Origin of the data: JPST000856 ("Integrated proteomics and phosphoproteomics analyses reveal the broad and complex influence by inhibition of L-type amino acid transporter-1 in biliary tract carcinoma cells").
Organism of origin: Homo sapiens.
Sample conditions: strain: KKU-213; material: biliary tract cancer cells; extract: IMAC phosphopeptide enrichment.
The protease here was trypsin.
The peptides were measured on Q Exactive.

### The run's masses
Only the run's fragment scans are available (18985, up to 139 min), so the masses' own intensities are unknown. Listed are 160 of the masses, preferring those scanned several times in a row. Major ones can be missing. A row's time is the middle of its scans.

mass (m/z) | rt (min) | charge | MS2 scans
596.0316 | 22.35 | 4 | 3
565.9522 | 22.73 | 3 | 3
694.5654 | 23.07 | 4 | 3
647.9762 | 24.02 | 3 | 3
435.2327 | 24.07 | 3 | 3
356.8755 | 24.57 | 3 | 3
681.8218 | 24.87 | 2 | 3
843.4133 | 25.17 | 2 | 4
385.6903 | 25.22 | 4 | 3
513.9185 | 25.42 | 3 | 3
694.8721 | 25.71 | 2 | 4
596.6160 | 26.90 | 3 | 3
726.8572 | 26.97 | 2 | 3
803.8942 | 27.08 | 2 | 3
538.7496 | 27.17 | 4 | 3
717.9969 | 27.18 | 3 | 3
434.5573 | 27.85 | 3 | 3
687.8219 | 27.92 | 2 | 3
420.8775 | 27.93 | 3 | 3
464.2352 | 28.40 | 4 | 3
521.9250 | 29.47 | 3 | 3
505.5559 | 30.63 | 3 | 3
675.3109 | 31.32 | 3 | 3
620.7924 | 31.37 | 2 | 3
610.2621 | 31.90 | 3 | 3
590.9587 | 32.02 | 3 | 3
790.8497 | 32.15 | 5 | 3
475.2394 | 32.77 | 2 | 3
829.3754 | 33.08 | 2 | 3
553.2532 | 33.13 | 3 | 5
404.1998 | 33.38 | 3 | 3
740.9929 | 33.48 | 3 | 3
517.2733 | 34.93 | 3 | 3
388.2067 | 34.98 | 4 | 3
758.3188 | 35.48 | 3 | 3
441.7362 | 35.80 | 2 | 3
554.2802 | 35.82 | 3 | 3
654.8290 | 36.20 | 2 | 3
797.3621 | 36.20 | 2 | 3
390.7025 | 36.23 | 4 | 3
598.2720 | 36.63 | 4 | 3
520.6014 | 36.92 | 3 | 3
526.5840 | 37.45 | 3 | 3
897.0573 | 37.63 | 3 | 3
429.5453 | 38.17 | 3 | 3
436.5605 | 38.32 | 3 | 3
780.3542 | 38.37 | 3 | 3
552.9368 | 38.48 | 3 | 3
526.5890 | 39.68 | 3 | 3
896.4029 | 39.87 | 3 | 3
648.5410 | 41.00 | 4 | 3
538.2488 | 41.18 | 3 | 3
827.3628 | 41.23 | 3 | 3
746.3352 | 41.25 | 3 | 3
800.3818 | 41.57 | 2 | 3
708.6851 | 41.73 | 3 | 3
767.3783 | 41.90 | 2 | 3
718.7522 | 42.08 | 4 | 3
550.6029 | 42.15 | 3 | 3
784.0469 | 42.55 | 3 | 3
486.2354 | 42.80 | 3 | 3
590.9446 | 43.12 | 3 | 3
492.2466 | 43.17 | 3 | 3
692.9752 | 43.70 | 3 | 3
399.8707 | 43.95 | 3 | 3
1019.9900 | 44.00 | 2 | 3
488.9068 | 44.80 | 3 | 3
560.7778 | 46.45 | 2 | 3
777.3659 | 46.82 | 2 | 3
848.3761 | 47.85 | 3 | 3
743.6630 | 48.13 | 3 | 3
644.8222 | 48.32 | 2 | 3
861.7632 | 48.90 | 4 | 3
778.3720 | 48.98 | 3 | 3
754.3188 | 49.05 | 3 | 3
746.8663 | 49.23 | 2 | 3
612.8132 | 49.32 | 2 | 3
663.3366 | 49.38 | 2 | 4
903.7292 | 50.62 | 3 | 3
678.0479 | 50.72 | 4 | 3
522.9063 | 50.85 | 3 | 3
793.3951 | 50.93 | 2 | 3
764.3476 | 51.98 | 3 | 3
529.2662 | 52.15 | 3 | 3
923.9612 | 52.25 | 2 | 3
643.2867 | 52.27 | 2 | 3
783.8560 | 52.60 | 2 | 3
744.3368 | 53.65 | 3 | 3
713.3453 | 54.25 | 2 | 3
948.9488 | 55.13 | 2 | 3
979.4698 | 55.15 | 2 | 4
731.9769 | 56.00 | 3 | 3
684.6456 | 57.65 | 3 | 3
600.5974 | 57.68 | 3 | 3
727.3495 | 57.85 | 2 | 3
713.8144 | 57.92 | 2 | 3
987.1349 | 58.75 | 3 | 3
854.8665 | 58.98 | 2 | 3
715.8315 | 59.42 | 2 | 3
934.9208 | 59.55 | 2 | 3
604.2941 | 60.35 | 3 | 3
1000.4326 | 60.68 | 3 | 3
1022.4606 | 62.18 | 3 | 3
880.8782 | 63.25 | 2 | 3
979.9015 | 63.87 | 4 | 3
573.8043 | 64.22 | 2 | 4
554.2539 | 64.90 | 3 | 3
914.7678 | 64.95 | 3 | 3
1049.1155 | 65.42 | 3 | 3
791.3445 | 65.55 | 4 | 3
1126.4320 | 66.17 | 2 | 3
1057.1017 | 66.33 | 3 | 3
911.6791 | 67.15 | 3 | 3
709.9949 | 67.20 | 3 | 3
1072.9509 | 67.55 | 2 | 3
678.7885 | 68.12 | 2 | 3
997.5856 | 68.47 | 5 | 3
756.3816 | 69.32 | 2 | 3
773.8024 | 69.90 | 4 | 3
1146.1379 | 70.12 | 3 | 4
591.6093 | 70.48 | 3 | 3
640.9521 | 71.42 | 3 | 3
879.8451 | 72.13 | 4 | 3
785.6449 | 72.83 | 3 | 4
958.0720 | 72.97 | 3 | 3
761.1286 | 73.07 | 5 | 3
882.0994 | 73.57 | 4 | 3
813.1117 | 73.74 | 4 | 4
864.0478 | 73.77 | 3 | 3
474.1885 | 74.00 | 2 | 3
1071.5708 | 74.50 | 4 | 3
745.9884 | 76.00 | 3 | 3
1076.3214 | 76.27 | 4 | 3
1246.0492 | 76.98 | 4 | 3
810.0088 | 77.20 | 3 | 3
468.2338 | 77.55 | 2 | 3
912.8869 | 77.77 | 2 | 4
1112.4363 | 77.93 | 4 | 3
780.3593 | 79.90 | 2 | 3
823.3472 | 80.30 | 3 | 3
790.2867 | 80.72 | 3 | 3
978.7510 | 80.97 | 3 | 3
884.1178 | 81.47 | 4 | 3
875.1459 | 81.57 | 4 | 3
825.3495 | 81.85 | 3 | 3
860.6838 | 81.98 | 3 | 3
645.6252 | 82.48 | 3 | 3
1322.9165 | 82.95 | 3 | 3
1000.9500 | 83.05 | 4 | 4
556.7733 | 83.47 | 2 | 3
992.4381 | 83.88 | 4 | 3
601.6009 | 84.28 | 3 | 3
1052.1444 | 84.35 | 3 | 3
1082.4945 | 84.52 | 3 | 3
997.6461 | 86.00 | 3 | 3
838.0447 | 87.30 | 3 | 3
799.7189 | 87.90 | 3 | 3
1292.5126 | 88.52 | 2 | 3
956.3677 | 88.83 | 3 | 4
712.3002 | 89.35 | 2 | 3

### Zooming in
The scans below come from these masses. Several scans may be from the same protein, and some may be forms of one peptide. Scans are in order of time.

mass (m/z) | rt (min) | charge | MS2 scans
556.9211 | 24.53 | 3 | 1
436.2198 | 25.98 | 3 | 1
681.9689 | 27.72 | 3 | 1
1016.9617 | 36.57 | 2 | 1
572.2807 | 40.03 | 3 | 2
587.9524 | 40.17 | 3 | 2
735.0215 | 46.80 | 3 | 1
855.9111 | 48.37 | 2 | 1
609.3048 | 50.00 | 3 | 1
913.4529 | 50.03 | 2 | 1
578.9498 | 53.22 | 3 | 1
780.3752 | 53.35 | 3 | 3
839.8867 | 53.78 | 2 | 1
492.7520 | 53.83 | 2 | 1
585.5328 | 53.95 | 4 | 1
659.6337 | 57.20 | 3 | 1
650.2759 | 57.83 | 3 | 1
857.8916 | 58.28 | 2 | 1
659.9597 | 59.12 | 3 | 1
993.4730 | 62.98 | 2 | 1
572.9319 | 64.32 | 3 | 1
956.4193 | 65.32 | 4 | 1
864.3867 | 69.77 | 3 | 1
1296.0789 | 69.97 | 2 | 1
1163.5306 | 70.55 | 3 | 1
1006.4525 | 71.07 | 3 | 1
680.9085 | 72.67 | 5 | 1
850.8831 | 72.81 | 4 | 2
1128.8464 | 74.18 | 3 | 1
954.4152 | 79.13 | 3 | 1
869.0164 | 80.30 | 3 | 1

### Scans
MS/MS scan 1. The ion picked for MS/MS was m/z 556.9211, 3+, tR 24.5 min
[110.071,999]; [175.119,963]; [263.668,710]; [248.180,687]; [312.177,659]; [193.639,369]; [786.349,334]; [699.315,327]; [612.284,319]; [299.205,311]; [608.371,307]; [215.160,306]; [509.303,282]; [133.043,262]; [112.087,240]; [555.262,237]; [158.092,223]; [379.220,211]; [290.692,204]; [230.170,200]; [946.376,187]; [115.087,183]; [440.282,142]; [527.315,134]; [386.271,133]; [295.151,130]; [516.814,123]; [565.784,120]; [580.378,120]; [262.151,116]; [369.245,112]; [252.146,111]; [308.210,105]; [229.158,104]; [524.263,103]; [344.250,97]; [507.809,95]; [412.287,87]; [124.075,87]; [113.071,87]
Peak annotations: 110.071 immonium H; 112.087 immonium R-NH3; 133.043 immonium C(cam); 158.092 y1-NH3+; 175.119 y1+; 193.639 b1++; 229.158 b2++; 230.170 tag ion; 263.668 b3-H3PO4++; 295.151 y2-NH3+; 312.177 y2+; 386.271 b1+; 440.282 b2-NH3+; 524.263 p-H3PO4+++; 555.262 y5+; 565.784 b10-H3PO4++; 612.284 y6+; 699.315 y7+; 786.349 y8+; 946.376 y9+
Best match: [TMT6plex]-RAS[Phospho]VC[Carbamidomethyl]SSGGGEHR (secure, 99%)
From: FH1/FH2 domain-containing protein 3 (FHOD3, Q2V2M9)

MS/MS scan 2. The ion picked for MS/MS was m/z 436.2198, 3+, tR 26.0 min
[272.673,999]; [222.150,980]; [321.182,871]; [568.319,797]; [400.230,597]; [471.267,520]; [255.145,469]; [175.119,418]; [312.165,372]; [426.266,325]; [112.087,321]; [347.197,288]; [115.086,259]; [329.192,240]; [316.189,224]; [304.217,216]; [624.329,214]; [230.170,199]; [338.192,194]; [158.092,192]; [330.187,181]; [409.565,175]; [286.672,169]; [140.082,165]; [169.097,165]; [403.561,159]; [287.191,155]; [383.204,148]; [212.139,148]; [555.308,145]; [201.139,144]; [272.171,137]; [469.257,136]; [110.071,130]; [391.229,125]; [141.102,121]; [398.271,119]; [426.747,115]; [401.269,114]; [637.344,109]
Peak annotations: 112.087 immonium R-NH3; 141.102 internal-PA-CO; 158.092 y1-NH3+; 169.097 internal-PA; 175.119 y1+; 222.150 b2++; 230.170 tag ion; 255.145 y2-NH3+; 272.171 y2+; 286.672 b3++; 287.191 b1+; 312.165 y3-NH3+; 321.182 b4-H3PO4++; 329.192 y3+; 383.204 y4-NH3+; 400.230 y4+; 403.561 p-H3PO4+++; 426.266 b2-NH3+; 469.257 b8-H3PO4++; 471.267 y5+; 555.308 b3-NH3+; 568.319 y6+; 637.344 y7-H3PO4+
Best match: [TMT6plex]-GRES[Phospho]PAAGPR (secure, 99%)
From: Bromodomain adjacent to zinc finger domain protein 2A (BAZ2A, Q9UIF9)

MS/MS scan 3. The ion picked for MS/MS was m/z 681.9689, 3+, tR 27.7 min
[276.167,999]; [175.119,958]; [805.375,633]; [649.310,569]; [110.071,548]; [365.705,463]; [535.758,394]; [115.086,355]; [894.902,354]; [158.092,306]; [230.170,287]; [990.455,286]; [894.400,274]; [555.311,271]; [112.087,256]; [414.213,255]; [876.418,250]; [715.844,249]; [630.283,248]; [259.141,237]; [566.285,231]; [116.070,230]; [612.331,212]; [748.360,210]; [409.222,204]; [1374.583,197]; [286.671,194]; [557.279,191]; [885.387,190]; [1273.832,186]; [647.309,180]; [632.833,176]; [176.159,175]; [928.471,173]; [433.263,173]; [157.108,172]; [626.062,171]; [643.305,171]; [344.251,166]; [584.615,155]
Peak annotations: 112.087 immonium R-NH3; 157.108 y1-H2O+; 158.092 y1-NH3+; 175.119 y1+; 230.170 tag ion; 259.141 y2-NH3+; 276.167 y2+; 286.671 b3++; 414.213 b6-H3PO4++; 535.758 b8-H3PO4++; 555.311 b3-NH3+; 612.331 b4-NH3+; 630.283 y5-NH3+; 647.309 y5+; 649.310 p-H3PO4+++; 748.360 y6+; 805.375 y7+; 876.418 y8+; 990.455 y9+; 1374.583 y13-H3PO4+
Best match: [TMT6plex]-EGRGES[Phospho]ENAGTNQETR (secure, 99%)
From: Serine/arginine-rich splicing factor 4 (SRSF4, Q08170)

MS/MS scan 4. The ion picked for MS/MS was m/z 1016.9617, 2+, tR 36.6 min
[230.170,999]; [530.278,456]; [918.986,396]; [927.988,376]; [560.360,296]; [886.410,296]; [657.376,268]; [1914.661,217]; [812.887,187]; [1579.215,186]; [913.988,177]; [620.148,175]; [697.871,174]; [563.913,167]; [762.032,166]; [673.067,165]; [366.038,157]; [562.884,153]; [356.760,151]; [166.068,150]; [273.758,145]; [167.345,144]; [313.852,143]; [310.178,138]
Peak annotations: 230.170 tag ion; 530.278 b3+; 560.360 y3+; 886.410 b7+
Best match: [TMT6plex]-GNEPGSDRS[Phospho]PS[Phospho]PSK[TMT6plex] (uncertain, 60%)
From: Regulation of nuclear pre-mRNA domain-containing protein 2 (RPRD2, Q5VT52), if the peptide is right

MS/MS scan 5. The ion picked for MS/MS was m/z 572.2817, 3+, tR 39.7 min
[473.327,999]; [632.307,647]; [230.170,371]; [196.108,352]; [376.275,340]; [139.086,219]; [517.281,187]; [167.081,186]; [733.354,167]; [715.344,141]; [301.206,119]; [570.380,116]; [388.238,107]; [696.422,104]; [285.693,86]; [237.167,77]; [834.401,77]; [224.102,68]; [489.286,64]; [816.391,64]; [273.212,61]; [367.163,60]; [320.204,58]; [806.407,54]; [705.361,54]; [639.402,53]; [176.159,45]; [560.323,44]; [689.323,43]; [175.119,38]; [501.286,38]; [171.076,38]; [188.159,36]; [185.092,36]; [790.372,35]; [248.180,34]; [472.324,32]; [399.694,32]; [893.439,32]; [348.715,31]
Peak annotations: 230.170 tag ion; 237.167 y2++; 273.212 a1+; 285.693 y3++; 301.206 b1+; 320.204 y4-H3PO4++; 348.715 y5-H3PO4++; 376.275 y1+; 388.238 b2+; 473.327 y2+; 489.286 a3+; 517.281 b3+; 570.380 y3+; 632.307 b4+; 639.402 y4-H3PO4+; 696.422 y5-H3PO4+; 705.361 a5+; 715.344 b5-H2O+; 733.354 b5+; 806.407 a6+; 816.391 b6-H2O+; 834.401 b6+
Best match: [TMT6plex]-ASEDTTSGS[Phospho]PPK[TMT6plex] (secure, 99%)
From: Apoptosis inhibitor 5 (API5, Q9BZZ5)

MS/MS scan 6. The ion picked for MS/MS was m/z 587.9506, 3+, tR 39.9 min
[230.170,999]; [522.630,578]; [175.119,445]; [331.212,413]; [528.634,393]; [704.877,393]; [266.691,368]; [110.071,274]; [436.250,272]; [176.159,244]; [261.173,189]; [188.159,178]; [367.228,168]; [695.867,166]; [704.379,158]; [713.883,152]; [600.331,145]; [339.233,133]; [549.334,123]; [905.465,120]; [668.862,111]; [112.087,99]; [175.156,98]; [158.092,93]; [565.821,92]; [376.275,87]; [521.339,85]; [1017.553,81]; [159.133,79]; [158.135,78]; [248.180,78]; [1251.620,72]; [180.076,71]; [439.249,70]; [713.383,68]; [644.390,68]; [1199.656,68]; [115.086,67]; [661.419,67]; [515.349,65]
Peak annotations: 110.071 immonium H; 112.087 immonium R-NH3; 158.092 y1-NH3+; 175.119 y1+; 230.170 tag ion; 266.691 y2++; 331.212 y3++; 339.233 a1+; 367.228 b1+; 436.250 b2-H3PO4+; 439.249 y5++; 515.349 y2-NH3+; 549.334 b3-H3PO4+; 565.821 y8-H3PO4++; 644.390 y3-NH3+; 661.419 y3+; 1017.553 y7-H3PO4+
Best match: [TMT6plex]-HS[Phospho]LAS[Phospho]TDEK[TMT6plex]R (probable, 90%) or [TMT6plex]-HS[Phospho]LAST[Phospho]DEK[TMT6plex]R (outside chance, 10%)
From: Prolow-density lipoprotein receptor-related protein 1 (LRP1, Q07954)

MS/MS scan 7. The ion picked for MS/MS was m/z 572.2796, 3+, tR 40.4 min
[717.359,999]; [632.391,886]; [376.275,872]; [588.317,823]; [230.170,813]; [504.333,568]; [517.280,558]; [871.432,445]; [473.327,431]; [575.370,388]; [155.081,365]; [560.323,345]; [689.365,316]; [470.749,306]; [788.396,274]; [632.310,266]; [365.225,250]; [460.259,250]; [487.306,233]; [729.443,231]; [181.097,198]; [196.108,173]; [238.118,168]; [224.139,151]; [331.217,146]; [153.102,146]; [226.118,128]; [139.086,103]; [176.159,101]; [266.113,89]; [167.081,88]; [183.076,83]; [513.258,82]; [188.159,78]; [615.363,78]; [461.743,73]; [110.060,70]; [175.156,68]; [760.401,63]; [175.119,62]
Peak annotations: 230.170 tag ion; 376.275 y1+; 473.327 y2+; 517.280 b3+; 632.310 b4+
Best match: [TMT6plex]-ASEDTTSGS[Phospho]PPK[TMT6plex] (uncertain, 45%) or [TMT6plex]-ASEDTT[Phospho]SGSPPK[TMT6plex] (outside chance, 15%) or [TMT6plex]-ASEDT[Phospho]TSGSPPK[TMT6plex] (outside chance, 15%) or [TMT6plex]-ASEDTTS[Phospho]GSPPK[TMT6plex] (outside chance, 10%)
From: Apoptosis inhibitor 5 (API5, Q9BZZ5)

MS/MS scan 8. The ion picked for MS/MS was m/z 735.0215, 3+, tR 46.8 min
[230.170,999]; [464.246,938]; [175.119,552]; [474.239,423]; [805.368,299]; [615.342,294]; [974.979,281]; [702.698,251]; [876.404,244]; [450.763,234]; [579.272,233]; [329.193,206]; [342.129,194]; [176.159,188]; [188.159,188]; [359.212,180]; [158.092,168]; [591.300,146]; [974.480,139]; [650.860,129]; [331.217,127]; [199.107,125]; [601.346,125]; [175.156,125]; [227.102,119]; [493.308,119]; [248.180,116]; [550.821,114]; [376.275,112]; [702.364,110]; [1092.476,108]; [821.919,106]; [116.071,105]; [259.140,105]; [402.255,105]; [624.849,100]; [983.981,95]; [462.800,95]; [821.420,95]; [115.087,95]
Peak annotations: 158.092 y1-NH3+; 175.119 y1+; 199.107 internal-PE-CO; 227.102 internal-PE; 230.170 tag ion; 259.140 y2-NH3+; 331.217 a1+; 342.129 internal-PED; 359.212 b1+; 450.763 b4-H3PO4++; 464.246 y4+; 474.239 b2+; 550.821 b6-H3PO4++; 579.272 y5+; 591.300 b6-NH3++; 615.342 b7-H3PO4++; 650.860 b8-H3PO4++; 702.364 p-H3PO4+++; 702.698 p-H3PO4+++ 13C; 805.368 y7+; 821.420 b11-H3PO4++; 821.919 b11-H3PO4++ 13C; 876.404 y8+; 1092.476 y10+
Best match: [TMT6plex]-EDK[TMT6plex]S[Phospho]LSEAPEDTSTR (secure, 98%)
From: Eukaryotic translation initiation factor 2D (EIF2D, P41214)

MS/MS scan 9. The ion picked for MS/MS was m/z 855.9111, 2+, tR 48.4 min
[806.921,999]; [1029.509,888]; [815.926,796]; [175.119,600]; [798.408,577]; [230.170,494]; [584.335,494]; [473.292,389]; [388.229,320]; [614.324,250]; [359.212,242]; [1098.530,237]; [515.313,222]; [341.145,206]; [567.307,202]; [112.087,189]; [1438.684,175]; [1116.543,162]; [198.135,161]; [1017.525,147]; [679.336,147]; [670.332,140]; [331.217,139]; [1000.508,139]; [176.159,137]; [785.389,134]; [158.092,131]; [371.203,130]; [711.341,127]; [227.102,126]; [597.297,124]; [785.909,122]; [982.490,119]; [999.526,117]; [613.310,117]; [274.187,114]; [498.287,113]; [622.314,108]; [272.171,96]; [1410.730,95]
Peak annotations: 112.087 immonium R-NH3; 158.092 y1-NH3+; 175.119 y1+; 227.102 internal-PE; 230.170 tag ion; 274.187 y2+; 331.217 a1+; 341.145 internal-NPE; 359.212 b1+; 371.203 y3-NH3+; 388.229 y3+; 498.287 b2-NH3+; 515.313 b2+; 584.335 b3-H3PO4+; 597.297 y5-NH3+; 613.310 b9-H3PO4++; 614.324 y5+; 670.332 b10-H3PO4++; 711.341 y6-NH3+; 785.389 y7+; 806.921 p-H3PO4++; 999.526 b7-H3PO4+; 1029.509 y9+; 1098.530 y10-H3PO4+
Best match: [TMT6plex]-ERS[Phospho]PFGNPENVR (secure, 99%)
From: Dedicator of cytokinesis protein 6 (DOCK6, Q96HP0)

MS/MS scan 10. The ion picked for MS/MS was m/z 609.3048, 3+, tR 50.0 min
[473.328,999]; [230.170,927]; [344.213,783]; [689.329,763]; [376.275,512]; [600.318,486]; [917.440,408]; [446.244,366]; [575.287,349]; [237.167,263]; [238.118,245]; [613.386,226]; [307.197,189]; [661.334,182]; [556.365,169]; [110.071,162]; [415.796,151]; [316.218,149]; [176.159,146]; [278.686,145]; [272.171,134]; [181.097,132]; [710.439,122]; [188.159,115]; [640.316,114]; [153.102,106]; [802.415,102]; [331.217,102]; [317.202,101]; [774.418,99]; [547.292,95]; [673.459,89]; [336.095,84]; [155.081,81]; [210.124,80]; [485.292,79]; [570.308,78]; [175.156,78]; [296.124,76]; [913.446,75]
Peak annotations: 155.081 internal-PG; 230.170 tag ion; 237.167 y2++; 278.686 y3-H3PO4++; 307.197 y4-H3PO4++; 331.217 b1+; 336.095 internal-PGT[Phospho]; 376.275 y1+; 446.244 b2+; 473.328 y2+; 547.292 a3+; 556.365 y3-H3PO4+; 575.287 b3+; 613.386 y4-H3PO4+; 661.334 a4+; 689.329 b4+; 710.439 y5-H3PO4+; 774.418 a5+; 802.415 b5+; 913.446 p++; 917.440 b6+
Best match: [TMT6plex]-TDENIDTPGT[Phospho]PK[TMT6plex] (secure, 99%)
From: Aftiphilin (AFTPH, Q6ULP2)

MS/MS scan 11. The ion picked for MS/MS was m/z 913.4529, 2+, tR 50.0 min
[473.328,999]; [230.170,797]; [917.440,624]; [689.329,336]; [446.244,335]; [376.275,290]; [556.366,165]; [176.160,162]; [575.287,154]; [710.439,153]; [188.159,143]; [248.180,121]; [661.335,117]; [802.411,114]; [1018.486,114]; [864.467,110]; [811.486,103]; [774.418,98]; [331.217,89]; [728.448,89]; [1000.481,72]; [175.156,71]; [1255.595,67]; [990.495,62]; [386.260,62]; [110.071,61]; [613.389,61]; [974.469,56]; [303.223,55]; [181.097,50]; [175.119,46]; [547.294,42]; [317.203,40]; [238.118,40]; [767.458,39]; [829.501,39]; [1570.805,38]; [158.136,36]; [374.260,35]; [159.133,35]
The same neutral mass as scan 10, in a different charge state and at about the same time. Recurring here: that scan's b1+, b2+, b3+, b4+, b5+, b6+, y1+ and y2+.
Peak annotations: 230.170 tag ion; 303.223 a1+; 331.217 b1+; 376.275 y1+; 446.244 b2+; 473.328 y2+; 547.294 a3+; 556.366 y3-H3PO4+; 575.287 b3+; 613.389 y4-H3PO4+; 661.335 a4+; 689.329 b4+; 710.439 y5-H3PO4+; 774.418 a5+; 802.411 b5+; 811.486 y6-H3PO4+; 864.467 p-H3PO4++; 917.440 b6+; 990.495 a7+; 1000.481 b7-H2O+; 1018.486 b7+; 1255.595 b10-H3PO4+
Best match: [TMT6plex]-TDENIDTPGT[Phospho]PK[TMT6plex] (secure, 99%)
From: Aftiphilin (AFTPH, Q6ULP2)

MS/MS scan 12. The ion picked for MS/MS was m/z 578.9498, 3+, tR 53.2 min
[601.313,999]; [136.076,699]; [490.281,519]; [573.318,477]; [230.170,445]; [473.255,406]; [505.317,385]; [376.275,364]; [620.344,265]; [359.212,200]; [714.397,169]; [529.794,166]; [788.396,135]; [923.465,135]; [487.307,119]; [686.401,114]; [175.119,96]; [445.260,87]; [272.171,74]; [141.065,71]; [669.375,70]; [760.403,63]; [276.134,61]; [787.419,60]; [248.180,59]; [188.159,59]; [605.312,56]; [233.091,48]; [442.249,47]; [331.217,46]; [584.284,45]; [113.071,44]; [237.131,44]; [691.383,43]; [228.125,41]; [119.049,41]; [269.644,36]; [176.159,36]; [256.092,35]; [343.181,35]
Peak annotations: 136.076 immonium Y; 230.170 tag ion; 331.217 a1+; 359.212 b1+; 376.275 y1+; 445.260 a2+; 473.255 b2+; 487.307 y2-H2O+; 505.317 y2+; 573.318 a3+; 584.284 b3-NH3+; 601.313 b3+; 620.344 y3+; 686.401 a4+; 691.383 y4+; 714.397 b4+; 760.403 y5-H3PO4+; 923.465 y6-H3PO4+
Best match: [TMT6plex]-ENQIYS[Phospho]ADEK[TMT6plex] (secure, 98%)
From: NF-kappa-B-activating protein (NKAP, Q8N5F7) (or a close relative)

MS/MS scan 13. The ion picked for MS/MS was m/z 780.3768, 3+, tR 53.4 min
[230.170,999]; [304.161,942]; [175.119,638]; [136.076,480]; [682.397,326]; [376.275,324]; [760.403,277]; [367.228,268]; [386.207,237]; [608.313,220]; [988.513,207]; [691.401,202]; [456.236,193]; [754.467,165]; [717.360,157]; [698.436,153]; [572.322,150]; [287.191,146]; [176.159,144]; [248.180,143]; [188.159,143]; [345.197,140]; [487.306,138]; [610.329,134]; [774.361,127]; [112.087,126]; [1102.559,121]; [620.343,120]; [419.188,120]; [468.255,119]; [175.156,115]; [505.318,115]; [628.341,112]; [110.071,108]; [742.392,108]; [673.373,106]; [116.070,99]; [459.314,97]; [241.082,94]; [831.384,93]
Peak annotations: 112.087 immonium R-NH3; 175.119 y1+; 230.170 tag ion; 287.191 b1+; 304.161 y2+; 386.207 y6++; 419.188 y3+; 456.236 y8-H3PO4++; 468.255 internal-PVRD; 572.322 b4+; 673.373 b5+; 742.392 b6-H2O+; 760.403 b6+; 774.361 p-H2O+++; 988.513 b8+; 1102.559 b9+
Best match: [TMT6plex]-GPTSTSIDNIDGT[Phospho]PVRDER (secure, 99%)
From: Regulation of nuclear pre-mRNA domain-containing protein 2 (RPRD2, Q5VT52)

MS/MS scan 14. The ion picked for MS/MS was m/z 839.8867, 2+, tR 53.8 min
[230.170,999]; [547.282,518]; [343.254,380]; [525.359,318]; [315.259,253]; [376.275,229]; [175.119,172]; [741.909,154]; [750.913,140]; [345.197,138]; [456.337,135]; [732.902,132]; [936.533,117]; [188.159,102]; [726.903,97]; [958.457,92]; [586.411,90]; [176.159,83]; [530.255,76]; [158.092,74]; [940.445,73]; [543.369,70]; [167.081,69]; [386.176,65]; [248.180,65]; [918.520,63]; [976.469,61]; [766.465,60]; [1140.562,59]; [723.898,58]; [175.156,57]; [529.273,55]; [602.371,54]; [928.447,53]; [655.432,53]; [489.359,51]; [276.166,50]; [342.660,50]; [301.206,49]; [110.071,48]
Peak annotations: 158.092 y1-NH3+; 175.119 y1+; 230.170 tag ion; 276.166 y2+; 315.259 a1+; 343.254 b1+; 456.337 b2+; 525.359 b3-H3PO4+; 529.273 y5-H2O+; 530.255 y5-NH3+; 547.282 y5+; 766.465 b6-H3PO4+; 958.457 y10-H3PO4+
Best match: [TMT6plex]-IIS[Phospho]PGSST[Phospho]PSSTR (favoured, 75%) or [TMT6plex]-IIS[Phospho]PGSS[Phospho]TPSSTR (outside chance, 10%) or [TMT6plex]-IISPGS[Phospho]ST[Phospho]PSSTR (outside chance, 5%)
From: Regulation of nuclear pre-mRNA domain-containing protein 2 (RPRD2, Q5VT52)

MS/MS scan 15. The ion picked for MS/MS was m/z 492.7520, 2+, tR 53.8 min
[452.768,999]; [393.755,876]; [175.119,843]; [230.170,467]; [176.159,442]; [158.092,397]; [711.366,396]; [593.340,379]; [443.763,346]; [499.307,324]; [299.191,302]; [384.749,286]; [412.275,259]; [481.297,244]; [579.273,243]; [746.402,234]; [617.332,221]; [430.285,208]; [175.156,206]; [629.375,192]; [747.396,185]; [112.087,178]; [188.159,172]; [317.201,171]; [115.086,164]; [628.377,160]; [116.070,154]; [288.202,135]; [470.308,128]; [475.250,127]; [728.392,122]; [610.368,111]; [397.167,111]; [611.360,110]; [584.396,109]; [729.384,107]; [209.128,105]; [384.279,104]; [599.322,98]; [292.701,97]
Peak annotations: 112.087 immonium R-NH3; 158.092 y1-NH3+; 175.119 y1+; 288.202 y2+; 430.285 y4+; 499.307 y5-H2O+
Best match: [Acetyl]-MFFSAALR (uncertain, 40%)
From: NADH dehydrogenase [ubiquinone] flavoprotein 2, mitochondrial (NDUFV2, P19404), if the peptide is right

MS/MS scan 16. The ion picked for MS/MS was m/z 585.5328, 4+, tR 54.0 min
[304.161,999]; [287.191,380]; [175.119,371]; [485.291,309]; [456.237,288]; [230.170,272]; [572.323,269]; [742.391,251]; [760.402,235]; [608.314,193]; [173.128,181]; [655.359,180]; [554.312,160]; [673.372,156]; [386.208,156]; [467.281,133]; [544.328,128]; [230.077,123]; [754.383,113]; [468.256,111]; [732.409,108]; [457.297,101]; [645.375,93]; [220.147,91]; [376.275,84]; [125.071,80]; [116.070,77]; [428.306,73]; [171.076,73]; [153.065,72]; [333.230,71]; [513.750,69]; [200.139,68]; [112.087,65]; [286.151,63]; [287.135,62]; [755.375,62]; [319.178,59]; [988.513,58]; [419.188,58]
The same neutral mass as scan 13, at another charge. Recurring here: scan 13's b4+, b5+, b6+, b8+, y1+, y2+, y3+ and y6++.
Peak annotations: 112.087 immonium R-NH3; 175.119 y1+; 230.077 internal-DN; 230.170 tag ion; 286.151 y2-H2O+; 287.135 y2-NH3+; 287.191 b1+; 304.161 y2+; 386.208 y6++; 419.188 y3+; 456.237 y8-H3PO4++; 457.297 a3+; 467.281 b3-H2O+; 468.256 internal-PVRD; 485.291 b3+; 513.750 y9-H3PO4++; 544.328 a4+; 554.312 b4-H2O+; 572.323 b4+; 645.375 a5+; 655.359 b5-H2O+; 673.372 b5+; 732.409 a6+; 742.391 b6-H2O+; 754.383 y6-NH3+; 760.402 b6+; 988.513 b8+
Best match: [TMT6plex]-GPTSTSIDNIDGT[Phospho]PVRDER (secure, 99%)
From: Regulation of nuclear pre-mRNA domain-containing protein 2 (RPRD2, Q5VT52)

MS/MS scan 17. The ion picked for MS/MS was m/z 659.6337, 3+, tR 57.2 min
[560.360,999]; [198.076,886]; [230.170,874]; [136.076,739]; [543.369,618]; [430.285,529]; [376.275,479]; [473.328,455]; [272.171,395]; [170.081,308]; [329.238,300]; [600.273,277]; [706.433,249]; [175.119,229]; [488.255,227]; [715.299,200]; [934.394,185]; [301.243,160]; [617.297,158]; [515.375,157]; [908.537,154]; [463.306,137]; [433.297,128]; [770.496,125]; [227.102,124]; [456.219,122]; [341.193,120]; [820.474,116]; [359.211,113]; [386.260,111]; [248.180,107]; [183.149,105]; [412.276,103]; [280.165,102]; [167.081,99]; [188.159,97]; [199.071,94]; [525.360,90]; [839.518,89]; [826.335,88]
Peak annotations: 136.076 immonium Y; 175.119 y1+; 230.170 tag ion; 272.171 y2+; 301.243 a1+; 329.238 b1+; 341.193 y3-H3PO4+; 412.276 b2-H2O+; 430.285 b2+; 456.219 y4-H3PO4+; 515.375 a3+; 525.360 b3-H2O+; 543.369 b3+; 600.273 y6-H3PO4+; 706.433 b4+; 715.299 y7-H3PO4+; 820.474 b5+
Best match: [TMT6plex]-VTLYNTDQDGSDS[Phospho]PR (secure, 98%)
From: Forkhead box protein J3 (FOXJ3, Q9UPW0)

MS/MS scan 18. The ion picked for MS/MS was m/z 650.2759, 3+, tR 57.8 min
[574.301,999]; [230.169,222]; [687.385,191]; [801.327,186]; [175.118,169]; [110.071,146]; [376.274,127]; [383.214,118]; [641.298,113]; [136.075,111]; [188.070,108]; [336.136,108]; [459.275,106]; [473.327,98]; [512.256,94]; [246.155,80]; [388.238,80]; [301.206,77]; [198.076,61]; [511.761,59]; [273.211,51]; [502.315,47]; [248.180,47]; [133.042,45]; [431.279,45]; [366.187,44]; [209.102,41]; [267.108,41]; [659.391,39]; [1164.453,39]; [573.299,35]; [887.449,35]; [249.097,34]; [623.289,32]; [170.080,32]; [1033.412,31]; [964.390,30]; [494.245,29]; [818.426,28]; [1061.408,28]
Peak annotations: 110.071 immonium H; 133.042 immonium C(cam); 136.075 immonium Y; 175.118 y1+; 209.102 internal-HA; 230.169 tag ion; 246.155 y2+; 249.097 internal-EH-H2O; 267.108 internal-EH; 273.211 a1+; 301.206 b1+; 366.187 y3-NH3+; 383.214 y3+; 388.238 b2+; 431.279 a3+; 459.275 b3+; 494.245 y4-H2O+; 512.256 y4+; 574.301 b4+; 623.289 y5-H2O+; 641.298 y5+; 659.391 a5+; 687.385 b5+; 801.327 y6+; 818.426 b6+; 887.449 b7-H3PO4+; 964.390 y7+; 1033.412 y8-H3PO4+; 1164.453 y9-H3PO4+
Best match: [TMT6plex]-ASADLMS[Phospho]YC[Carbamidomethyl]EEHAR (secure, 99%)
From: Guanine nucleotide-binding protein G(I)/G(S)/G(O) subunit gamma-12 (GNG12, Q9UBI6)

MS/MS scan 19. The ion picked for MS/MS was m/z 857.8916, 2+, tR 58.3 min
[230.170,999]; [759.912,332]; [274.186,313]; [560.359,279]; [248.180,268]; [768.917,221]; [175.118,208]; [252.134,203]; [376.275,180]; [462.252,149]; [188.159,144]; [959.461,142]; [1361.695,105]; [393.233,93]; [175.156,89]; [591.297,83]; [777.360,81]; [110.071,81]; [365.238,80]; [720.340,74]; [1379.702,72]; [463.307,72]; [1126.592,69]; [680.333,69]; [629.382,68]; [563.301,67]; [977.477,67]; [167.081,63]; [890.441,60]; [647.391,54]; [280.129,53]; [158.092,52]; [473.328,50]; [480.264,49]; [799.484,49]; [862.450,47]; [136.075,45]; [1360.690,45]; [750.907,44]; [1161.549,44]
Peak annotations: 136.075 immonium Y; 230.170 tag ion; 365.238 a1+; 376.275 y1+; 393.233 b1+; 462.252 b2-H3PO4+; 463.307 y2+; 560.359 y3+; 591.297 b3-H3PO4+; 629.382 y4-H3PO4+; 720.340 b4-H3PO4+; 777.360 b5-H3PO4+; 799.484 y6-H3PO4+; 890.441 b6-H3PO4+
Best match: [TMT6plex]-YS[Phospho]EEGLS[Phospho]PSK[TMT6plex] (secure, 99%)
From: Bromodomain adjacent to zinc finger domain protein 2A (BAZ2A, Q9UIF9)

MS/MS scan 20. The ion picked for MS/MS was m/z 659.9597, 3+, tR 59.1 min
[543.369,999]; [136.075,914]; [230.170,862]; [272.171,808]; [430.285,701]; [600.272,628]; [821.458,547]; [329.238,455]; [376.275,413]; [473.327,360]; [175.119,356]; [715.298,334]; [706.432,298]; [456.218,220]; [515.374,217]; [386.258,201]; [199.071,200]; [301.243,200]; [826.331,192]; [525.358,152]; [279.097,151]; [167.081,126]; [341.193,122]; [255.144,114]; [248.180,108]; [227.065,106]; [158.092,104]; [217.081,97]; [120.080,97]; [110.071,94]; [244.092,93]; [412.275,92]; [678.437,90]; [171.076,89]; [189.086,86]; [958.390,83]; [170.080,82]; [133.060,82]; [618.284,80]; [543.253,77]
Peak annotations: 136.075 immonium Y; 158.092 y1-NH3+; 175.119 y1+; 189.086 internal-TD-CO; 199.071 internal-TD-H2O; 217.081 internal-TD; 230.170 tag ion; 244.092 internal-DQ; 255.144 y2-NH3+; 272.171 y2+; 301.243 a1+; 329.238 b1+; 341.193 y3-H3PO4+; 412.275 b2-H2O+; 430.285 b2+; 456.218 y4-H3PO4+; 515.374 a3+; 525.358 b3-H2O+; 543.253 y5-H3PO4+; 543.369 b3+; 600.272 y6-H3PO4+; 678.437 a4+; 706.432 b4+; 715.298 y7-H3PO4+; 958.390 y9-H3PO4+
Best match: [TMT6plex]-VTLYNTDQDGSDS[Phospho]PR as its M+1 isotope (probable, 90%)
From: Forkhead box protein J3 (FOXJ3, Q9UPW0)

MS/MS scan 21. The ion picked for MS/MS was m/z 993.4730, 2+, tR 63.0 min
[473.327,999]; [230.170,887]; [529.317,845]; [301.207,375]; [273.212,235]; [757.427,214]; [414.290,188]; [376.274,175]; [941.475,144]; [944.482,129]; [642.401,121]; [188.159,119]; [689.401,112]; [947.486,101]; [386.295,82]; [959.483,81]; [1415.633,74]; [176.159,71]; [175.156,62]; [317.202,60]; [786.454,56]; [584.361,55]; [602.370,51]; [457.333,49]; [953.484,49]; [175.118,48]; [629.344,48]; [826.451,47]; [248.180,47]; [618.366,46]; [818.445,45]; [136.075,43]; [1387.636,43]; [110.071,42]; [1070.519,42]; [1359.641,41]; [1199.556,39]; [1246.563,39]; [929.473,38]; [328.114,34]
Peak annotations: 230.170 tag ion; 273.212 a1+; 301.207 b1+; 376.274 y1+; 386.295 a2+; 414.290 b2+; 473.327 y2+; 529.317 b3+; 584.361 y3-H2O+; 602.370 y3+; 642.401 b4+; 689.401 y4+; 757.427 b5+; 818.445 y5+; 826.451 b6-H3PO4+; 929.473 y6-H2O+; 941.475 b7-H3PO4+; 944.482 p-H3PO4++; 947.486 y6+; 1070.519 b8-H3PO4+; 1199.556 b9-H3PO4+; 1246.563 y9-H3PO4+; 1359.641 y10-H3PO4+; 1415.633 b11-H3PO4+
Best match: [TMT6plex]-ALDIDS[Phospho]DEESEPK[TMT6plex] (secure, 99%)
From: Rho guanine nucleotide exchange factor 26 (ARHGEF26, Q96DR7)

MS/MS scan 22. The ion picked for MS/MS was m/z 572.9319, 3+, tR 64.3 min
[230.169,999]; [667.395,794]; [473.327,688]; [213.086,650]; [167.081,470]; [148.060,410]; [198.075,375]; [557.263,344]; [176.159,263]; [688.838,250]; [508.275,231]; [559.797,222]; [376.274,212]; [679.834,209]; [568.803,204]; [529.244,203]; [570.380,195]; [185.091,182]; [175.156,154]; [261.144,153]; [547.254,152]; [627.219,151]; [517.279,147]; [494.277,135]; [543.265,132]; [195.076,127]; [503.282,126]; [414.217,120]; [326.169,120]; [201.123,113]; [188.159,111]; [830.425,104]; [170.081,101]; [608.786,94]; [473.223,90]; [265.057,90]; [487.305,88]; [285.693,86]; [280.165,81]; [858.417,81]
Peak annotations: 148.060 y1+; 230.169 tag ion; 261.144 y2+; 326.169 internal-PDL; 414.217 b2-H3PO4+; 473.223 y4+; 508.275 b5-H3PO4++; 529.244 b3-H3PO4+; 557.263 b5++; 627.219 b3+; 679.834 b8-H3PO4++
Best match: [TMT6plex]-S[Phospho]DDEK[TMT6plex]MPDLE (secure, 99%)
From: Isoform 4 of Prostaglandin E synthase 3 (PTGES3, Q15185-4) (or a close relative)

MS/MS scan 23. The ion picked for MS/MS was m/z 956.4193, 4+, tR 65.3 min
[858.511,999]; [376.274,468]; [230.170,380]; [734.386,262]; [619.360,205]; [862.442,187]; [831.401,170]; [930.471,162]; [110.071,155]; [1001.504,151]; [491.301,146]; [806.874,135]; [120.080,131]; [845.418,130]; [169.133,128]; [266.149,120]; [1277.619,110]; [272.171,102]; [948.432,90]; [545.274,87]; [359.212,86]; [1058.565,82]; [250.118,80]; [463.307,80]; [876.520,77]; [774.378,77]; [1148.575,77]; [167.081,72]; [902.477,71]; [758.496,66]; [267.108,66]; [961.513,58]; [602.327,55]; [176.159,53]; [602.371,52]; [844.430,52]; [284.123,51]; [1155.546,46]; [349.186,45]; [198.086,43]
Peak annotations: 110.071 immonium H; 120.080 immonium F; 230.170 tag ion; 267.108 internal-EH; 284.123 internal-PAD; 359.212 b1+; 376.274 y1+; 491.301 y2+; 545.274 b3+; 602.327 y3-NH3+; 619.360 y3+; 734.386 y4+; 774.378 b5+; 806.874 b13-H3PO4++; 831.401 b6+; 844.430 y5-H2O+; 845.418 y5-NH3+; 862.442 y5+; 902.477 a7+; 930.471 b7+; 948.432 b16-H3PO4++; 961.513 y6+; 1001.504 b8+; 1058.565 y7+; 1148.575 b9+; 1277.619 b10+
Best match: [TMT6plex]-EGETQGVAFEHES[Phospho]PADFQNSQS[Phospho]PVQDQDK[TMT6plex] (favoured, 80%) or [TMT6plex]-EGETQGVAFEHES[Phospho]PADFQNS[Phospho]QSPVQDQDK[TMT6plex] (outside chance, 20%)
From: RNA-binding protein 6 (RBM6, P78332)

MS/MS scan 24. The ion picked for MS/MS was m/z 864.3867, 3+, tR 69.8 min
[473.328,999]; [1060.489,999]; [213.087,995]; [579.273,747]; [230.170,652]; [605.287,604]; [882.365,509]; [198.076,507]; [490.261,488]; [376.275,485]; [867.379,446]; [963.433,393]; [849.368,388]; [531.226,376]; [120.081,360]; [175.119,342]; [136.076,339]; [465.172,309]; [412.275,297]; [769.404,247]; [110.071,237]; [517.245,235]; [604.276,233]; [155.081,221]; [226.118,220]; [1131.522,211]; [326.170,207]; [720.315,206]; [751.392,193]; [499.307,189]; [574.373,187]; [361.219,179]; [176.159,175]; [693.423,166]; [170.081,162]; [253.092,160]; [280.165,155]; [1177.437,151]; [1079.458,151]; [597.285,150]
Peak annotations: 175.119 y1+; 226.118 internal-APG; 230.170 tag ion; 326.170 internal-PDL; 361.219 y3+; 412.275 b2-H3PO4+; 490.261 y4+; 499.307 b3-H3PO4+; 579.273 b3-H2O+; 597.285 b3+; 605.287 y5+; 720.315 y6+; 867.379 b6-H3PO4+; 963.433 y9+; 1060.489 y10+; 1079.458 b8-H3PO4+; 1131.522 y11+; 1177.437 b8+
Best match: [TMT6plex]-S[Phospho]ISSS[Phospho]NPDLAVAPGSVDDEVSR (outside chance, 35%) or [TMT6plex]-S[Phospho]ISS[Phospho]SNPDLAVAPGSVDDEVSR (outside chance, 35%) or [TMT6plex]-SIS[Phospho]SS[Phospho]NPDLAVAPGSVDDEVSR (outside chance, 15%) or [TMT6plex]-SIS[Phospho]S[Phospho]SNPDLAVAPGSVDDEVSR (outside chance, 10%)
From: Dedicator of cytokinesis protein 6 (DOCK6, Q96HP0)

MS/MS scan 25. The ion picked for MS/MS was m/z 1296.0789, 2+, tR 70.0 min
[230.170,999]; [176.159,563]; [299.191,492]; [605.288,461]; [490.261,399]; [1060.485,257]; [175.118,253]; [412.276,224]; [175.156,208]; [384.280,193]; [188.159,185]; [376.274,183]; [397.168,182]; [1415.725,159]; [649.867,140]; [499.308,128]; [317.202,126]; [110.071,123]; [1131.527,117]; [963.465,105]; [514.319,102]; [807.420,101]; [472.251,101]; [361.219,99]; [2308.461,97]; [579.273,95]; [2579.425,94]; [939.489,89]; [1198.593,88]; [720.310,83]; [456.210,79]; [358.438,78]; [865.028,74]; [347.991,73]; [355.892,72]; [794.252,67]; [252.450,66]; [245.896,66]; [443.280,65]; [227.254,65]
Peak annotations: 175.118 y1+; 230.170 tag ion; 361.219 y3+; 397.168 b1+; 412.276 b2-H3PO4+; 456.210 internal-PGSVD; 472.251 y4-H2O+; 490.261 y4+; 499.308 b3-H3PO4+; 579.273 b3-H2O+; 605.288 y5+; 720.310 y6+; 1060.485 y10+; 1131.527 y11+
Best match: [TMT6plex]-S[Phospho]ISSS[Phospho]NPDLAVAPGSVDDEVSR (uncertain, 40%) or [TMT6plex]-S[Phospho]ISS[Phospho]SNPDLAVAPGSVDDEVSR (outside chance, 35%) or [TMT6plex]-S[Phospho]IS[Phospho]SSNPDLAVAPGSVDDEVSR (outside chance, 15%)
From: Dedicator of cytokinesis protein 6 (DOCK6, Q96HP0)

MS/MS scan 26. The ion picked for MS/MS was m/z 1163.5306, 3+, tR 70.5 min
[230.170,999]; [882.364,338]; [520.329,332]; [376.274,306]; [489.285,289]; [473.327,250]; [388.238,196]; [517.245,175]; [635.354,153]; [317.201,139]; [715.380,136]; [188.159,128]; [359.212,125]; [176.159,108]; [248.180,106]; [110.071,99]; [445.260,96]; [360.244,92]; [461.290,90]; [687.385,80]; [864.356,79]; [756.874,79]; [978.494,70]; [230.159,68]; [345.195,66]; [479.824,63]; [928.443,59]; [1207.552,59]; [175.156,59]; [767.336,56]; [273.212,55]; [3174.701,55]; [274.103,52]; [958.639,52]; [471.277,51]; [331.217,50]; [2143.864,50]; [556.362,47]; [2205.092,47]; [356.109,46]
Peak annotations: 230.170 tag ion; 317.201 b1+; 360.244 a2+; 376.274 y1+; 388.238 b2+; 461.290 a3+; 471.277 b3-H2O+; 489.285 b3+; 520.329 y3+; 635.354 y4+; 687.385 a5+; 715.380 b5+; 756.874 b12++; 928.443 b15++; 978.494 y7+
Best match: [TMT6plex]-SATPEPVTDNRDVEDMELS[Phospho]DVEDDGSK[TMT6plex] (probable, 90%)
From: Regulation of nuclear pre-mRNA domain-containing protein 2 (RPRD2, Q5VT52)

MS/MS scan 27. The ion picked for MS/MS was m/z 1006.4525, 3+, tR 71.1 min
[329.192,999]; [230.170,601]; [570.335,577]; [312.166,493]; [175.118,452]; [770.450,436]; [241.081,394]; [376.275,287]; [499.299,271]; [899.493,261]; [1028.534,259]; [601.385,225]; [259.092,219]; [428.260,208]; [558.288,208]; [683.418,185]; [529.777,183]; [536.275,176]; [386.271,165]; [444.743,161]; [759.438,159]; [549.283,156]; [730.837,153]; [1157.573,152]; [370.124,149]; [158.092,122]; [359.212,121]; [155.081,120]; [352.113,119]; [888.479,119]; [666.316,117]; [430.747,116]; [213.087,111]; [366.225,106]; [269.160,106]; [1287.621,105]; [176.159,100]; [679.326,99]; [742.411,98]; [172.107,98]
Peak annotations: 155.081 internal-PG; 158.092 y1-NH3+; 175.118 y1+; 230.170 tag ion; 241.081 internal-EE-H2O; 259.092 internal-EE; 312.166 y3-NH3+; 329.192 y3+; 386.271 b1+; 428.260 y4+; 444.743 b5++; 499.299 y5+; 529.777 b7-H3PO4++; 558.288 b8-H3PO4++; 570.335 y6+; 683.418 y7+; 742.411 b4-NH3+; 759.438 b4+; 770.450 y8+; 888.479 b5+; 899.493 y9+; 1028.534 y10+; 1157.573 y11+
Best match: [TMT6plex]-RIMEETS[Phospho]GMEEEEEEESIAAVPGR (favoured, 65%) or [TMT6plex]-RIMEET[Phospho]SGMEEEEEEESIAAVPGR (outside chance, 35%)
From: Bromodomain adjacent to zinc finger domain protein 2A (BAZ2A, Q9UIF9)

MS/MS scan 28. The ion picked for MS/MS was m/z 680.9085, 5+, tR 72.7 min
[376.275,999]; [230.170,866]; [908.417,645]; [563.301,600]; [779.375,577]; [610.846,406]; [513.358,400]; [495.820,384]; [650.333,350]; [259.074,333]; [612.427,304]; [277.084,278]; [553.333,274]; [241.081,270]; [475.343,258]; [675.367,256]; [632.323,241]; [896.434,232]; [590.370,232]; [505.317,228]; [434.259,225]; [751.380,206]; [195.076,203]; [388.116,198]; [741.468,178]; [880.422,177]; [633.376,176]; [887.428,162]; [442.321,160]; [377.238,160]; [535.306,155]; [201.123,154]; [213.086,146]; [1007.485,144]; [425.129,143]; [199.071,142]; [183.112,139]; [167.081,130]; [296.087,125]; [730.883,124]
Peak annotations: 230.170 tag ion; 259.074 internal-EM[Oxidation]-H2O; 277.084 internal-EM[Oxidation]; 376.275 y1+; 377.238 b1+; 434.259 b2+; 495.820 y4++; 505.317 y2+; 535.306 a3+; 553.333 y5++; 563.301 b3+; 610.846 y6++; 632.323 b4-H2O+; 633.376 y3+; 650.333 b4+; 675.367 y7++; 730.883 y8-H2O++; 751.380 a5+; 779.375 b5+; 880.422 a6+; 896.434 y11-H3PO4++; 908.417 b6+; 1007.485 b7+
Best match: [TMT6plex]-FGESEEVEM[Oxidation]EVES[Phospho]DEEDDK[TMT6plex]QEK[TMT6plex] (secure, 99%)
From: Splicing factor 3A subunit 1 (SF3A1, Q15459)

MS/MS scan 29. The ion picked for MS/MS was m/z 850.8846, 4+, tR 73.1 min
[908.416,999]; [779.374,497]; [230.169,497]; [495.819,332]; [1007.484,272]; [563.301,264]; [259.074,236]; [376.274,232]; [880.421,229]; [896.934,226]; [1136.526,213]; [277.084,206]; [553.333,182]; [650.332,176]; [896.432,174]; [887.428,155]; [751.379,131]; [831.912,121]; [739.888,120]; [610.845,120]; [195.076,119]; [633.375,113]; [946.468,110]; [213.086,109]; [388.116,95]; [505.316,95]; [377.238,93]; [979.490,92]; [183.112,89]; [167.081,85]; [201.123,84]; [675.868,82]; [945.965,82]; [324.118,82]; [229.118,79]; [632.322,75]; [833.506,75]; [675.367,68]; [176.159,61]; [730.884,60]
Same neutral mass as scan 28, in a different charge state and at about the same time. Recurring here: that scan's b7+, y1+, y2+, y3+, y4++, y5++, y6++ and y7++.
Peak annotations: 201.123 internal-EV-CO; 229.118 internal-EV; 230.169 tag ion; 259.074 internal-EM[Oxidation]-H2O; 277.084 internal-EM[Oxidation]; 376.274 y1+; 377.238 b1+; 495.819 y4++; 505.316 y2+; 553.333 y5++; 563.301 b3+; 610.845 y6++; 632.322 b4-H2O+; 633.375 y3+; 650.332 b4+; 675.367 y7++; 675.868 y7++ 13C; 730.884 y8-H2O++; 739.888 y8++; 751.379 a5+; 779.374 b5+; 831.912 y10-H3PO4++; 880.421 a6+; 896.432 y11-H3PO4++; 896.934 y11-H3PO4++ 13C; 908.416 b6+; 945.965 y12-H3PO4++; 946.468 y12-H3PO4++ 13C; 979.490 a7+; 1007.484 b7+; 1136.526 b8+
Best match: [TMT6plex]-FGESEEVEM[Oxidation]EVES[Phospho]DEEDDK[TMT6plex]QEK[TMT6plex] (secure, 99%)
From: Splicing factor 3A subunit 1 (SF3A1, Q15459)

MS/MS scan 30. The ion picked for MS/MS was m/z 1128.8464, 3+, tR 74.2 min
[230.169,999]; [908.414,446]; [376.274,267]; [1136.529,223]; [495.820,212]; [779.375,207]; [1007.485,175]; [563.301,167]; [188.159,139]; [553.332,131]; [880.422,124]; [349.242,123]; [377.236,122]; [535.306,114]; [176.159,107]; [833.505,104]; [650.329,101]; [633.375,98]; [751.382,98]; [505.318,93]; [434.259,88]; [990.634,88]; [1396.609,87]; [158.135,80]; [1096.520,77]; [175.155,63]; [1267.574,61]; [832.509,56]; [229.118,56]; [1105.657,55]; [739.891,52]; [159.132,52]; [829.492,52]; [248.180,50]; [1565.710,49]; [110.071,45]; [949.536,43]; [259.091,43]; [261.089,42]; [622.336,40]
Against scan 28, this peptide measures about 15.99 Da lighter. The peaks in common include scan 28's b5+, b6+, b7+, y1+, y2+, y3+, y4++ and y5++.
Peak annotations: 229.118 internal-EV; 230.169 tag ion; 259.091 internal-EE; 261.089 internal-EM; 349.242 a1+; 376.274 y1+; 377.236 b1+; 434.259 b2+; 495.820 y4++; 505.318 y2+; 535.306 a3+; 553.332 y5++; 563.301 b3+; 622.336 a4+; 633.375 y3+; 650.329 b4+; 739.891 y8++; 751.382 a5+; 779.375 b5+; 880.422 a6+; 908.414 b6+; 990.634 y4+; 1007.485 b7+; 1105.657 y5+; 1136.529 b8+; 1267.574 b9+; 1396.609 b10+
Best match: [TMT6plex]-FGESEEVEMEVES[Phospho]DEEDDK[TMT6plex]QEK[TMT6plex] (secure, 99%)
From: Splicing factor 3A subunit 1 (SF3A1, Q15459)

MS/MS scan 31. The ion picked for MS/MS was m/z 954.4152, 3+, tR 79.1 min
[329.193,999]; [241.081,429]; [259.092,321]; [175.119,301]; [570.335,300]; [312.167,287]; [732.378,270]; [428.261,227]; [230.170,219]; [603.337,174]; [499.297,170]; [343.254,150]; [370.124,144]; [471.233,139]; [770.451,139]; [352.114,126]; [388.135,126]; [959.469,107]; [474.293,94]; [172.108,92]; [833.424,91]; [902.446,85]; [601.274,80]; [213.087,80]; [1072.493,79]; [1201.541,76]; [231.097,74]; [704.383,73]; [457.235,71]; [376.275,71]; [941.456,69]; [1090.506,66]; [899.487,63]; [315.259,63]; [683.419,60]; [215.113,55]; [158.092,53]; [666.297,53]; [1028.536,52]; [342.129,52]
Peak annotations: 158.092 y1-NH3+; 175.119 y1+; 213.087 internal-ET-H2O; 215.113 y2-NH3+; 230.170 tag ion; 231.097 internal-ET; 241.081 internal-EE-H2O; 259.092 internal-EE; 312.167 y3-NH3+; 315.259 a1+; 329.193 y3+; 343.254 b1+; 370.124 internal-EEE-H2O; 388.135 internal-EEE; 428.261 y4+; 474.293 b2+; 499.297 y5+; 570.335 y6+; 603.337 b3+; 683.419 y7+; 704.383 a4+; 732.378 b4+; 770.451 y8+; 833.424 b5+; 899.487 y9+; 902.446 b6-H3PO4+; 959.469 b7-H3PO4+; 1028.536 y10+; 1090.506 b8-H3PO4+
Best match: [TMT6plex]-IMEETS[Phospho]GMEEEEEEESIAAVPGR (probable, 95%)
From: Bromodomain adjacent to zinc finger domain protein 2A (BAZ2A, Q9UIF9)

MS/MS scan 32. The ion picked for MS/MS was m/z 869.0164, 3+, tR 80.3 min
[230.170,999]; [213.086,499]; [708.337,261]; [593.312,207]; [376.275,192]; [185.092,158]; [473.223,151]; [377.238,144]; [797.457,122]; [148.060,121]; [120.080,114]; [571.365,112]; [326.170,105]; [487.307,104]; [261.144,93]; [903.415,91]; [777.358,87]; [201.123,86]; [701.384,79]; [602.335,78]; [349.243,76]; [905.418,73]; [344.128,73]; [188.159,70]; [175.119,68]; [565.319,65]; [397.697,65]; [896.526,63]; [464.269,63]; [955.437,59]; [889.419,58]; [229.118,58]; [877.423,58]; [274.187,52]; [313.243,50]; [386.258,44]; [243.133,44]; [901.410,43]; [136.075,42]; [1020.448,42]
Compared with scan 22, this peptide measures about 888.25 Da heavier. Shared peaks include that scan's y1+, y2+ and y4+.
Peak annotations: 120.080 immonium F; 148.060 y1+; 230.170 tag ion; 243.133 y2-H2O+; 261.144 y2+; 326.170 internal-PDL; 344.128 internal-MPD; 349.243 a1+; 377.238 b1+; 464.269 b2+; 473.223 y4+; 565.319 a3+; 593.312 b3+; 602.335 internal-DEK[TMT6plex]; 701.384 internal-K[TMT6plex]MPD; 708.337 b4+; 777.358 b5-H3PO4+; 905.418 b6-H3PO4+; 1020.448 b7-H3PO4+
Best match: [TMT6plex]-FSEDS[Phospho]QDS[Phospho]DDEK[TMT6plex]MPDLE (secure, 99%)
From: Isoform 4 of Prostaglandin E synthase 3 (PTGES3, Q15185-4)

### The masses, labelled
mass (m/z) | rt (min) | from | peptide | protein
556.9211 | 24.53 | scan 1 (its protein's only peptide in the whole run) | [TMT6plex]-RAS[Phospho]VC[Carbamidomethyl]SSGGGEHR | FHOD3 (rests on one peptide)
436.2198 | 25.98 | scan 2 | [TMT6plex]-GRES[Phospho]PAAGPR | BAZ2A
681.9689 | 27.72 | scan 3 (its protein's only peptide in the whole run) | [TMT6plex]-EGRGES[Phospho]ENAGTNQETR | SRSF4 (rests on one peptide)
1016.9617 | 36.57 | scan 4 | [TMT6plex]-GNEPGSDRS[Phospho]PS[Phospho]PSK[TMT6plex] (uncertain) | RPRD2, if the peptide is right
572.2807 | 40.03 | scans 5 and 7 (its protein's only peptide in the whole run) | [TMT6plex]-ASEDTTSGS[Phospho]PPK[TMT6plex] | API5 (rests on one peptide)
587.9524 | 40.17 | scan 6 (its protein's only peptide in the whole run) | [TMT6plex]-HS[Phospho]LAS[Phospho]TDEK[TMT6plex]R (site uncertain) | LRP1 (rests on one peptide)
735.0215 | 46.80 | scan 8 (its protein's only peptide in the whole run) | [TMT6plex]-EDK[TMT6plex]S[Phospho]LSEAPEDTSTR | EIF2D (rests on one peptide)
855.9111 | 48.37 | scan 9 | [TMT6plex]-ERS[Phospho]PFGNPENVR | DOCK6
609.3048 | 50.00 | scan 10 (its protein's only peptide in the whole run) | [TMT6plex]-TDENIDTPGT[Phospho]PK[TMT6plex] | AFTPH (rests on one peptide)
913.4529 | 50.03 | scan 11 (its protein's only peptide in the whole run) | [TMT6plex]-TDENIDTPGT[Phospho]PK[TMT6plex] | AFTPH (rests on one peptide)
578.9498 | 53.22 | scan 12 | [TMT6plex]-ENQIYS[Phospho]ADEK[TMT6plex] | NKAP (or a close relative)
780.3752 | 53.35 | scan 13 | [TMT6plex]-GPTSTSIDNIDGT[Phospho]PVRDER | RPRD2
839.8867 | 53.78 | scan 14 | [TMT6plex]-IIS[Phospho]PGSST[Phospho]PSSTR (site uncertain) | RPRD2
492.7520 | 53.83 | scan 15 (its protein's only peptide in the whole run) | [Acetyl]-MFFSAALR (only a guess) | NDUFV2, if the peptide is right (rests on one peptide)
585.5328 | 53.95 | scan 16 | [TMT6plex]-GPTSTSIDNIDGT[Phospho]PVRDER | RPRD2
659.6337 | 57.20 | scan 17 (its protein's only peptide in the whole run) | [TMT6plex]-VTLYNTDQDGSDS[Phospho]PR | FOXJ3 (rests on one peptide)
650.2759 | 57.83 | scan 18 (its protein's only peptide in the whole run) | [TMT6plex]-ASADLMS[Phospho]YC[Carbamidomethyl]EEHAR | GNG12 (rests on one peptide)
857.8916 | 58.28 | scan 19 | [TMT6plex]-YS[Phospho]EEGLS[Phospho]PSK[TMT6plex] | BAZ2A
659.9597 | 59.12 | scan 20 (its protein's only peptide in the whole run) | [TMT6plex]-VTLYNTDQDGSDS[Phospho]PR as its M+1 isotope | FOXJ3 (rests on one peptide)
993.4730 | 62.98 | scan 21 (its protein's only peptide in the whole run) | [TMT6plex]-ALDIDS[Phospho]DEESEPK[TMT6plex] | ARHGEF26 (rests on one peptide)
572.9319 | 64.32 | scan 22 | [TMT6plex]-S[Phospho]DDEK[TMT6plex]MPDLE | PTGES3 (or a close relative)
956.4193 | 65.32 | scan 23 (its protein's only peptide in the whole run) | [TMT6plex]-EGETQGVAFEHES[Phospho]PADFQNSQS[Phospho]PVQDQDK[TMT6plex] (site uncertain) | RBM6 (rests on one peptide)
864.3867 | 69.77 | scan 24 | [TMT6plex]-S[Phospho]ISSS[Phospho]NPDLAVAPGSVDDEVSR (site uncertain) | DOCK6
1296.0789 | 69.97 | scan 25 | [TMT6plex]-S[Phospho]ISSS[Phospho]NPDLAVAPGSVDDEVSR (site uncertain) | DOCK6
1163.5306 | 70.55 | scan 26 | [TMT6plex]-SATPEPVTDNRDVEDMELS[Phospho]DVEDDGSK[TMT6plex] | RPRD2
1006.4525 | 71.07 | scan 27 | [TMT6plex]-RIMEETS[Phospho]GMEEEEEEESIAAVPGR (site uncertain) | BAZ2A
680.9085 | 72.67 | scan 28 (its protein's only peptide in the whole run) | [TMT6plex]-FGESEEVEM[Oxidation]EVES[Phospho]DEEDDK[TMT6plex]QEK[TMT6plex] | SF3A1 (rests on one peptide)
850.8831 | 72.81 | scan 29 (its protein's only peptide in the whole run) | [TMT6plex]-FGESEEVEM[Oxidation]EVES[Phospho]DEEDDK[TMT6plex]QEK[TMT6plex] | SF3A1 (rests on one peptide)
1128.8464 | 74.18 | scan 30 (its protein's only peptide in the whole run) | [TMT6plex]-FGESEEVEMEVES[Phospho]DEEDDK[TMT6plex]QEK[TMT6plex] | SF3A1 (rests on one peptide)
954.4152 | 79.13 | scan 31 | [TMT6plex]-IMEETS[Phospho]GMEEEEEEESIAAVPGR | BAZ2A
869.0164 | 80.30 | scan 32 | [TMT6plex]-FSEDS[Phospho]QDS[Phospho]DDEK[TMT6plex]MPDLE | PTGES3

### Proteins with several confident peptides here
- Scans 2, 19, 27 and 31: 4 peptides of Bromodomain adjacent to zinc finger domain protein 2A (BAZ2A, Q9UIF9). These scans cover residues 1045-1068 and 1767-1786 of its 1905 residues.
- Scans 9, 24 and 25: 2 peptides of Dedicator of cytokinesis protein 6 (DOCK6, Q96HP0). These scans cover residues 880-901 and 1341-1352 of its 2047 residues.
- Scans 13, 14, 16 and 26: 3 peptides of Regulation of nuclear pre-mRNA domain-containing protein 2 (RPRD2, Q5VT52). These scans cover residues 356-382, 711-729 and 756-768 of its 1461 residues. Scan 4 may belong here too.
- Scans 22 and 32: 2 peptides of Isoform 4 of Prostaglandin E synthase 3 (PTGES3, Q15185-4). These scans cover residues 123-139 of its 139 residues. 1 of the peptides could also come from a close relative.